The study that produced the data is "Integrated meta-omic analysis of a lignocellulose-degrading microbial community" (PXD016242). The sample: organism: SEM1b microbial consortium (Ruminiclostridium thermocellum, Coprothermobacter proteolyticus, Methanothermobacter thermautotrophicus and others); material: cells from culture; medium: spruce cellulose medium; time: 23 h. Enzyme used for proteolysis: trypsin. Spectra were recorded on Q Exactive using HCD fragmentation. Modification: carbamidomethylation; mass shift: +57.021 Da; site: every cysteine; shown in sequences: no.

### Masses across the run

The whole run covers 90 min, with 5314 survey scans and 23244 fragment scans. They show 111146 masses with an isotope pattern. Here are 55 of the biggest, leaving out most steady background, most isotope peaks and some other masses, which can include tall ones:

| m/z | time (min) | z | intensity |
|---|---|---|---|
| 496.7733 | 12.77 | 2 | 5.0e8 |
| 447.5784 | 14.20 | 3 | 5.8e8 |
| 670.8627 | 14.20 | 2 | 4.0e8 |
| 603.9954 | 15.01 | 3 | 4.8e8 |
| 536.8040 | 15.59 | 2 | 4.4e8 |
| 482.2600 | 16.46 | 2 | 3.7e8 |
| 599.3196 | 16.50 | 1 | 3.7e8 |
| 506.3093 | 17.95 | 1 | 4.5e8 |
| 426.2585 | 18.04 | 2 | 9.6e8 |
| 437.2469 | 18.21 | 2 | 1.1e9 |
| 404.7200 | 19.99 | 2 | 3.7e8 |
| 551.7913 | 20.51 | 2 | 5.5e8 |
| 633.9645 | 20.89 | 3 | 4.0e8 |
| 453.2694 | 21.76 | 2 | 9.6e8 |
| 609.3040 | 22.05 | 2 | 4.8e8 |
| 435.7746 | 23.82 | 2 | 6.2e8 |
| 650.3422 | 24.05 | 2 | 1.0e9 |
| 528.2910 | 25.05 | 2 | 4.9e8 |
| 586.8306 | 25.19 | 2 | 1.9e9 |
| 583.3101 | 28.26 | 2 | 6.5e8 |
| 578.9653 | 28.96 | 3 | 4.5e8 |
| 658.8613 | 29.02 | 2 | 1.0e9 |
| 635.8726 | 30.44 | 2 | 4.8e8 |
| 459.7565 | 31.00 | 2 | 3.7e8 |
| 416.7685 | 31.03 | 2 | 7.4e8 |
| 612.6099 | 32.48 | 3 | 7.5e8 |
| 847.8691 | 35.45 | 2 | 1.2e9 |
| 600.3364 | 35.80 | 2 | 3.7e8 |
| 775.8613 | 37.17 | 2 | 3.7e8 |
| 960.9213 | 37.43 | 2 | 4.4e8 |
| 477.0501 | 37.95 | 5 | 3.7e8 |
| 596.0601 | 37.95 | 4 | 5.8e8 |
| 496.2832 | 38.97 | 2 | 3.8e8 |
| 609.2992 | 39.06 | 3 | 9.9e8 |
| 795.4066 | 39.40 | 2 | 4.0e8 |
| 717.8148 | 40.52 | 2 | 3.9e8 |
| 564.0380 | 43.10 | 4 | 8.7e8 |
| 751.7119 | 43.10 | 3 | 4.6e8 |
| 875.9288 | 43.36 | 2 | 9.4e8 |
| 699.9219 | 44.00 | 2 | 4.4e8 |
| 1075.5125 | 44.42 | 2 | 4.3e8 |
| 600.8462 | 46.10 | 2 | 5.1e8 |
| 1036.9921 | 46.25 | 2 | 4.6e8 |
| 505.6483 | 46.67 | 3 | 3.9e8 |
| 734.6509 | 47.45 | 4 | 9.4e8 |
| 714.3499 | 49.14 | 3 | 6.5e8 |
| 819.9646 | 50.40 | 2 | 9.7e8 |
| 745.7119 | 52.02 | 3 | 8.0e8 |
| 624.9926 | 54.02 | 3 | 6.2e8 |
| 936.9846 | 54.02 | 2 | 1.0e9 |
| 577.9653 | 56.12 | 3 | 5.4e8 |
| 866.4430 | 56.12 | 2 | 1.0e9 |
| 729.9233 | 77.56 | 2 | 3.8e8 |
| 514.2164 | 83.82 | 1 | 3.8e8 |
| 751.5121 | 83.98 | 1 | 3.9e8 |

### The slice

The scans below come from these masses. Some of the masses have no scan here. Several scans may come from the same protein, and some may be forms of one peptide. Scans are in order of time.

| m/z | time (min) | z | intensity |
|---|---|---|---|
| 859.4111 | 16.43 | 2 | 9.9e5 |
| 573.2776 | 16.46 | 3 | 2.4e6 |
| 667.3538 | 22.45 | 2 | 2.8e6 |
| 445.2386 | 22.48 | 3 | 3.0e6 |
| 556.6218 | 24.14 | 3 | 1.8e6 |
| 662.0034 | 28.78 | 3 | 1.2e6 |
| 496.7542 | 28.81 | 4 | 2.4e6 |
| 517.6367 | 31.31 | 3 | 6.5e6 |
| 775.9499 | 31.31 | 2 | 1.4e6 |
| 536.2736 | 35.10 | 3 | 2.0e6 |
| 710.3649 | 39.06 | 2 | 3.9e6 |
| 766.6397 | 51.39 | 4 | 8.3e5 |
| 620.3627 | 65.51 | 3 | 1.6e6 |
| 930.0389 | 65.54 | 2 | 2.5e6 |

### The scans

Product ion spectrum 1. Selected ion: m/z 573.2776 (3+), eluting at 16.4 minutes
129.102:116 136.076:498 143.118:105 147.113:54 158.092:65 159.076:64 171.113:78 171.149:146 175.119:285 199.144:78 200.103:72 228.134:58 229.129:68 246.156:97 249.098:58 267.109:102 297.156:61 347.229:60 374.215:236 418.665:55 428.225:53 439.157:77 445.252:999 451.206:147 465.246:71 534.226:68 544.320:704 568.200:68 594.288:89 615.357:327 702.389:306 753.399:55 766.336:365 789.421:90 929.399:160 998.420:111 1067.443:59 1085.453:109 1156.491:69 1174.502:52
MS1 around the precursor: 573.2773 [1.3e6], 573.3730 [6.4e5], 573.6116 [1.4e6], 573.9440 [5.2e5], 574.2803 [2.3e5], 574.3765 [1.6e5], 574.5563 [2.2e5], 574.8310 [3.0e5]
Interpreted peaks:
136.076: immonium Y
143.118: internal-AV-28
158.092: y1-17
159.076: internal-SA
171.113: internal-AV
171.149: a2
175.119: y1
199.144: b2
200.103: internal-AQ
229.129: y2-17
246.156: y2
249.098: internal-EH-18
267.109: internal-EH
374.215: y3
428.225: y4-17
439.157: internal-HEGD
445.252: y4
465.246: b4
544.320: y5
594.288: b5
615.357: y6
702.389: y7
766.336: b7
789.421: y8
929.399: b8
998.420: b9-18
1085.453: b10-18
1156.491: b11-18
1174.502: b11
First choice: VVEHEGDYSSAVAQAR
Reliability: 0.99
Protein: Probable D-serine dehydratase (dsdA, B5Y6G7, Coprothermobacter proteolyticus)

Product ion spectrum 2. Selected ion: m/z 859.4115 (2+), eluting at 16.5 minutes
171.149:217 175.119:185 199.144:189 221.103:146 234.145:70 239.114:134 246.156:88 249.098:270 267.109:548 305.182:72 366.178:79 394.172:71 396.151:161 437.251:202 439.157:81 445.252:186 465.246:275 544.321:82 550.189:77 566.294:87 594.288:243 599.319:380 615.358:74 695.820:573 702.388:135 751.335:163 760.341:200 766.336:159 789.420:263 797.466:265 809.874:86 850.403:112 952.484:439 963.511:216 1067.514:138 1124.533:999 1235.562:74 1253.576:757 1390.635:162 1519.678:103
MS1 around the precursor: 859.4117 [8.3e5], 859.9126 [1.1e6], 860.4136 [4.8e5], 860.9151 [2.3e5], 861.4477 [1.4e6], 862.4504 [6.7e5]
Same neutral mass as scan 1, at another charge and at about the same time. Shared peaks include that scan's b7, y1, y2, y4, y5, y6, y7 and y8.
Interpreted peaks:
171.149: a2
175.119: y1
199.144: b2
239.114: internal-EH-28
246.156: y2
249.098: internal-EH-18
267.109: internal-EH
366.178: internal-VEH
396.151: internal-EHE
437.251: a4
439.157: internal-HEGD
445.252: y4
465.246: b4
544.321: y5
566.294: a5
594.288: b5
615.358: y6
695.820: y13(2+)
702.388: y7
751.335: y14-18(2+)
760.341: y14(2+)
766.336: b7
789.420: y8
809.874: y15(2+)
850.403: p-18(2+)
952.484: y9
1067.514: y10
1124.533: y11
1235.562: y12-18
1253.576: y12
1390.635: y13
1519.678: y14
First choice: VVEHEGDYSSAVAQAR
Reliability: 0.99
Protein: Probable D-serine dehydratase (dsdA, B5Y6G7, Coprothermobacter proteolyticus)

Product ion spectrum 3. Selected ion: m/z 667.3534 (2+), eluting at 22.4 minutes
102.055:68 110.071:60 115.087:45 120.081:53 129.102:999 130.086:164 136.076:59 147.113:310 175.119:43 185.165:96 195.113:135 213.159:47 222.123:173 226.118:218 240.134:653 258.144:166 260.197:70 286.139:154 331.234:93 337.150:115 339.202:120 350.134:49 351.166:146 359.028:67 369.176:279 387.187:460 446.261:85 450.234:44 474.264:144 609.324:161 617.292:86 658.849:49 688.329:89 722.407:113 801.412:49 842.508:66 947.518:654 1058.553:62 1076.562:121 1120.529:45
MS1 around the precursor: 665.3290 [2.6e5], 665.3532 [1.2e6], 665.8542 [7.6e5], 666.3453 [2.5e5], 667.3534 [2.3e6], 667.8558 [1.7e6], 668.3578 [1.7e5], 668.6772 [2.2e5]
Interpreted peaks:
102.055: a1
129.102: y1-18
130.086: y1-17
136.076: immonium Y
147.113: y1
226.118: internal-PQ
240.134: b2-18
258.144: b2
260.197: y2
331.234: y3
339.202: internal-PQI
350.134: internal-YDA
369.176: b3-18
387.187: b3
446.261: y4
474.264: y8(2+)
609.324: y5
617.292: internal-PQIYD
688.329: internal-PQIYDA
722.407: y6
947.518: y8
1058.553: y9-18
1076.562: y9
First choice: EKEPQIYDAIK
Reliability: 0.99
Protein: Phosphoenolpyruvate carboxykinase (ATP) (pckA, F4LSR6, Tepidanaerobacter acetatoxydans)

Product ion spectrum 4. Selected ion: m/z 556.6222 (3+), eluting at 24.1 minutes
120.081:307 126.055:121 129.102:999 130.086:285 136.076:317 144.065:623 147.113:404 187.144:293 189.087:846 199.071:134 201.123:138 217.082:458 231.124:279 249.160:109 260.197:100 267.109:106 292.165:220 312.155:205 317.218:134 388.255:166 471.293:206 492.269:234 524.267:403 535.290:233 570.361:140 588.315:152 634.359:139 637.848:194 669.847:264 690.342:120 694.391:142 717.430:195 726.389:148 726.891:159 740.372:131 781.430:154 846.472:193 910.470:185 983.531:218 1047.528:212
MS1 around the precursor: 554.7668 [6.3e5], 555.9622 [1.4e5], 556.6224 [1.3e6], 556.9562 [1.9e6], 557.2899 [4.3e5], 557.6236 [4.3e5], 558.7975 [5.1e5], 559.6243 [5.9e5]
Interpreted peaks:
120.081: immonium F
129.102: y1-18
130.086: y1-17
136.076: immonium Y
147.113: y1
189.087: a2
199.071: b2-18
217.082: b2
260.197: y2
267.109: internal-HE
292.165: internal-YK
312.155: b3-18
317.218: y3
388.255: y4
471.293: y5-64
492.269: y9-64(2+)
524.267: y9(2+)
535.290: y5
570.361: y6-64
588.315: y10(2+)
634.359: y6
637.848: y11-64(2+)
669.847: y11(2+)
694.391: y12-64(2+)
717.430: y7-64
726.389: y12(2+)
726.891: y12(2+) 13C
740.372: b6-18
781.430: y7
846.472: y8-64
910.470: y8
983.531: y9-64
1047.528: y9
First choice: DTIYKHEFVM[+15.9949]AGLK
Reliability: 0.99
Protein: Probable glycine dehydrogenase (decarboxylating) subunit 2 (gcvPB, A0A1H2VI55, Tepidimicrobium xylanilyticum)

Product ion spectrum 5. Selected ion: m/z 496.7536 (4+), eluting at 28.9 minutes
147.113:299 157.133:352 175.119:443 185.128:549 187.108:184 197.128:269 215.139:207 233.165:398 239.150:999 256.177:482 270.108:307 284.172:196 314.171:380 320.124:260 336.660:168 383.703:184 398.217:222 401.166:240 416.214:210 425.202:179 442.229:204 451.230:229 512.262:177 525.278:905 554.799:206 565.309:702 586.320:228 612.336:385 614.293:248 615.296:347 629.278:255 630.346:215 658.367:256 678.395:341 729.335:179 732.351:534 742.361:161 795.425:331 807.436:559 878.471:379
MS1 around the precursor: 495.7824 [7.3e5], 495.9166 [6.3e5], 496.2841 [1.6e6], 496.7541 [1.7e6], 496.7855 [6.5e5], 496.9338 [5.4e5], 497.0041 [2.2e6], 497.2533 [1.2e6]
Interpreted peaks:
147.113: y1
239.150: b2-17
256.177: b2
270.108: internal-PGD
284.172: y2
314.171: internal-DVV
320.124: internal-GFD
336.660: b6(2+)
398.217: y6(2+)
451.230: internal-DVVH
512.262: internal-HFNL
525.278: b5
554.799: y9(2+)
658.367: y5
729.335: b7
795.425: y6
First choice: VRPGDM[+15.9949]GFDVVHFNLHK
Reliability: 0.99
Protein: Probable glycine dehydrogenase (decarboxylating) subunit 2 (gcvPB, A0A1H2VI55, Tepidimicrobium xylanilyticum)

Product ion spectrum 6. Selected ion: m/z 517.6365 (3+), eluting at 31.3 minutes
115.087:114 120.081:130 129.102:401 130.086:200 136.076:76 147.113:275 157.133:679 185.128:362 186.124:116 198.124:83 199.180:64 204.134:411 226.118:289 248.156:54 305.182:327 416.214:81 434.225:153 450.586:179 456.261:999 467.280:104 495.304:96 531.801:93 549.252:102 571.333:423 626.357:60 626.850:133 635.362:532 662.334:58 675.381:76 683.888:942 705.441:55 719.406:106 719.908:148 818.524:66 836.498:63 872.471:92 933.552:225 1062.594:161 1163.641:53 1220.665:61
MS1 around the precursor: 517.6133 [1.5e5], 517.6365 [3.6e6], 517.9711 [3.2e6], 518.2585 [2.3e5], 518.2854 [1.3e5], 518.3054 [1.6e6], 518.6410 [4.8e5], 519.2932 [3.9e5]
Interpreted peaks:
129.102: y1-18
130.086: y1-17
147.113: y1
157.133: a2
185.128: b2
186.124: y2-18
198.124: internal-PQ-28
204.134: y2
226.118: internal-PQ
305.182: y3
416.214: y4-18
434.225: y4
456.261: y12(3+)
495.304: internal-PQIR
549.252: y5
571.333: y10(2+)
626.357: y11-18(2+)
626.850: y11-17(2+)
635.362: y11(2+)
662.334: y6
675.381: y12-17(2+)
683.888: y12(2+)
705.441: internal-PQIRPL
719.406: y13(2+)
719.908: y13(2+) 13C
872.471: y8
First choice: LAPQIRPLLDETGK
Reliability: 0.99
Protein: Probable D-serine dehydratase (dsdA, B5Y6G7, Coprothermobacter proteolyticus)

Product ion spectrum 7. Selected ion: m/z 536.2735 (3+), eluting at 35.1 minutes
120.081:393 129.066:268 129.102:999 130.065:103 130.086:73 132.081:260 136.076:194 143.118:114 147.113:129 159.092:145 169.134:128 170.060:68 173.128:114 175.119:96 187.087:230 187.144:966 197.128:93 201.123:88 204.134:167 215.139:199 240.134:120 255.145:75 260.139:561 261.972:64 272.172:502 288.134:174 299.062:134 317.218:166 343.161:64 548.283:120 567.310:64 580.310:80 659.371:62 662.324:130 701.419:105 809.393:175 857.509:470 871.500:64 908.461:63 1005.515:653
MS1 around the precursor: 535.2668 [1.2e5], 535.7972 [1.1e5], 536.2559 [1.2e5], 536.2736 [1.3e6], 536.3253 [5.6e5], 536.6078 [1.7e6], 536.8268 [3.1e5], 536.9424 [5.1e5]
Interpreted peaks: none
First choice: none found

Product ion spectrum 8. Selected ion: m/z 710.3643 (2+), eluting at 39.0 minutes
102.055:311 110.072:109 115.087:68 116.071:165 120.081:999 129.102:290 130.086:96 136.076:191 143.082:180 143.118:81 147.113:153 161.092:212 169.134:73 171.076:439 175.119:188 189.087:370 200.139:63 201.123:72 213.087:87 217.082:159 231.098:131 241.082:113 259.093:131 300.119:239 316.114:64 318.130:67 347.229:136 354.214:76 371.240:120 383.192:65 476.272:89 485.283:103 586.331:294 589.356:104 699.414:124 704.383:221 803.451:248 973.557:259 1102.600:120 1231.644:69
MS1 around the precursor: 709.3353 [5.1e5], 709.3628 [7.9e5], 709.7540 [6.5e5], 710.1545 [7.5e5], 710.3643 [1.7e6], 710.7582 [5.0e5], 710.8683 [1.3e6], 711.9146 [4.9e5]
Interpreted peaks:
102.055: immonium E
129.102: y1-18
130.086: y1-17
147.113: y1
161.092: a2
171.076: b2-18
189.087: b2
300.119: b3-18
316.114: internal-EEG
318.130: b3
347.229: y3
476.272: y4
589.356: y5
704.383: y6
803.451: y7
973.557: y9
1102.600: y10
1231.644: y11
First choice: STEEGLVDIESLK
Reliability: 0.99
Protein: Probable glycine dehydrogenase (decarboxylating) subunit 2 (gcvPB, A0A1H2VI55, Tepidimicrobium xylanilyticum)

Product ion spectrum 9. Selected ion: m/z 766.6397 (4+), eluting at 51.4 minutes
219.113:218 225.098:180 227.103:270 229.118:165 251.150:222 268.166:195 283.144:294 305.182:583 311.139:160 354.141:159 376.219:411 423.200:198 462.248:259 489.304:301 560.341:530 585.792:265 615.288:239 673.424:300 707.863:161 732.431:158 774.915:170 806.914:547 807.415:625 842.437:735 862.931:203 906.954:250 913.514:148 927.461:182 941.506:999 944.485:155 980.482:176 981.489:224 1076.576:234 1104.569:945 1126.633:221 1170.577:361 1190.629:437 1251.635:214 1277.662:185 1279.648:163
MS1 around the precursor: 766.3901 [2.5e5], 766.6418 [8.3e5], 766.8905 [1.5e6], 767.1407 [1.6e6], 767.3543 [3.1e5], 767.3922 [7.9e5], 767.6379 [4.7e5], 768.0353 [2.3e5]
Interpreted peaks:
219.113: internal-FA
225.098: internal-HS
227.103: internal-EP
229.118: internal-VE
268.166: b3-18
283.144: internal-YF-28
305.182: y3
311.139: internal-YF
376.219: y4
423.200: internal-PTHS
462.248: b9-18(2+)
489.304: y5
560.341: y6
673.424: y7
707.863: y13(2+)
774.915: y15-64(2+)
806.914: y15(2+)
807.415: y15(2+) 13C
842.437: b8
906.954: y17(2+)
913.514: a9
941.506: b9
980.482: y18(2+)
1076.576: a10
1104.569: b10
1126.633: y11-64
1190.629: y11
1251.635: b11
1277.662: y12
First choice: ATLGDRVEVYFAEPTHSPCM[+15.9949]LLALATGK
Reliability: 0.90
Protein: Probable D-serine dehydratase (dsdA, B5Y6G7, Coprothermobacter proteolyticus)

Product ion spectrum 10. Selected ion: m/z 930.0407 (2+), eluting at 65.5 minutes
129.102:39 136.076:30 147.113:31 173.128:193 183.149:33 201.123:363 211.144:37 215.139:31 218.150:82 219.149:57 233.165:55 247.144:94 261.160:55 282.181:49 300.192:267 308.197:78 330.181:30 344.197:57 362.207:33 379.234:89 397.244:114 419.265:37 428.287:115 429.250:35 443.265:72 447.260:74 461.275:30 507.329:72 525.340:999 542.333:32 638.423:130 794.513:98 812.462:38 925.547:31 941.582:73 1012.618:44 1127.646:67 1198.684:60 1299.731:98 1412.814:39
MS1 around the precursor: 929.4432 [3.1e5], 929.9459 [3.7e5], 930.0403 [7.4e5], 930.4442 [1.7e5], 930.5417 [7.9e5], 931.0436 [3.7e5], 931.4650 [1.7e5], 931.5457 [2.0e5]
Interpreted peaks:
129.102: y1-18
147.113: y1
173.128: a2
183.149: internal-LP-28
201.123: b2
211.144: internal-LP
215.139: internal-LT
218.150: y2
219.149: internal-VF-28
233.165: internal-FL-28
247.144: internal-VF
261.160: internal-FL
282.181: b3-18
300.192: b3
308.197: internal-LPP
344.197: internal-FLT-18
362.207: internal-FLT
379.234: internal-PPIA
419.265: a4
428.287: y4
429.250: b4-18
447.260: b4
461.275: internal-VFLT
525.340: y5
542.333: b5-18
638.423: y6
794.513: y8
941.582: y9
1012.618: y10
1127.646: y11
1198.684: y12
1299.731: y13
1412.814: y14
First choice: TVVFLTADAFGVLPPIAK
Reliability: 0.99
Protein: Phosphoenolpyruvate carboxykinase (ATP) (pckA, F4LSR6, Tepidanaerobacter acetatoxydans)

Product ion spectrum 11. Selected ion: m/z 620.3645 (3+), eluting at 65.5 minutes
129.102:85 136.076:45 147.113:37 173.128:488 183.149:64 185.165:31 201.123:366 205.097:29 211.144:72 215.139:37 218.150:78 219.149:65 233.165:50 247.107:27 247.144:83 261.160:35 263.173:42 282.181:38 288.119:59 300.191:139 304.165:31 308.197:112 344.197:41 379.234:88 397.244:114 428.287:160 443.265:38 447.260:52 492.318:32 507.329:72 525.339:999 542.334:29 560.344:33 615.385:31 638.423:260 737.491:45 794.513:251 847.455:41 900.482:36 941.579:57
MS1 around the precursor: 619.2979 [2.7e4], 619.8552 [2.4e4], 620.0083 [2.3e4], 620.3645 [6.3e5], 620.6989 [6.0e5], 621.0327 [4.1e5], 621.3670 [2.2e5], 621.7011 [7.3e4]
The same neutral mass as scan 10, in a different charge state and at about the same time. The peaks in common include that scan's b4, y1, y2, y4, y5, y6, y8 and y9.
Interpreted peaks:
129.102: y1-18
147.113: y1
173.128: a2
183.149: internal-LP-28
201.123: b2
205.097: internal-FG
211.144: internal-LP
215.139: internal-LT
218.150: y2
219.149: internal-VF-28
233.165: internal-FL-28
247.144: internal-VF
261.160: internal-FL
263.173: y5(2+)
282.181: b3-18
288.119: internal-TAD
300.191: b3
304.165: internal-FGV
308.197: internal-LPP
379.234: internal-PPIA
428.287: y4
447.260: b4
525.339: y5
542.334: b5-18
560.344: b5
638.423: y6
737.491: y7
794.513: y8
847.455: b8
900.482: b9-18
941.579: y9
First choice: TVVFLTADAFGVLPPIAK
Reliability: 0.99
Protein: Phosphoenolpyruvate carboxykinase (ATP) (pckA, F4LSR6, Tepidanaerobacter acetatoxydans)

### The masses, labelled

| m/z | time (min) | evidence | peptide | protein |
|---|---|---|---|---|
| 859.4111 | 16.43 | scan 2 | VVEHEGDYSSAVAQAR | dsdA |
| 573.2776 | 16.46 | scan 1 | VVEHEGDYSSAVAQAR | dsdA |
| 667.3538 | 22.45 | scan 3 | EKEPQIYDAIK | pckA |
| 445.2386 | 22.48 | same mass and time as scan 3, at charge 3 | EKEPQIYDAIK | pckA |
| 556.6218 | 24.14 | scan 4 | DTIYKHEFVM[+15.9949]AGLK | gcvPB |
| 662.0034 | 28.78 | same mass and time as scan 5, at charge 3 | VRPGDM[+15.9949]GFDVVHFNLHK | gcvPB |
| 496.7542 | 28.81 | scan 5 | VRPGDM[+15.9949]GFDVVHFNLHK | gcvPB |
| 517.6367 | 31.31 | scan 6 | LAPQIRPLLDETGK | dsdA |
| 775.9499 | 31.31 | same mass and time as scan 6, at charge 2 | LAPQIRPLLDETGK | dsdA |
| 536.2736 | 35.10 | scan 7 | unknown | - |
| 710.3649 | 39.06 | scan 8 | STEEGLVDIESLK | gcvPB |
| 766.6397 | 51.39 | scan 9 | ATLGDRVEVYFAEPTHSPCM[+15.9949]LLALATGK | dsdA |
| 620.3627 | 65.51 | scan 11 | TVVFLTADAFGVLPPIAK | pckA |
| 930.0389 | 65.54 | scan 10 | TVVFLTADAFGVLPPIAK | pckA |

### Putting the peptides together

- Scans 1, 2, 6 and 9: 3 peptides of Probable D-serine dehydratase (dsdA, B5Y6G7, Coprothermobacter proteolyticus). These scans cover residues 198-213, 244-257 and 280-307 of its 412 residues.
- Scans 3, 10 and 11: 2 peptides of Phosphoenolpyruvate carboxykinase (ATP) (pckA, F4LSR6, Tepidanaerobacter acetatoxydans). These scans cover residues 274-284 and 335-352 of its 535 residues.
- Scans 4, 5 and 8: 3 peptides of Probable glycine dehydrogenase (decarboxylating) subunit 2 (gcvPB, A0A1H2VI55, Tepidimicrobium xylanilyticum). These scans cover residues 193-205, 258-274 and 377-390 of its 486 residues.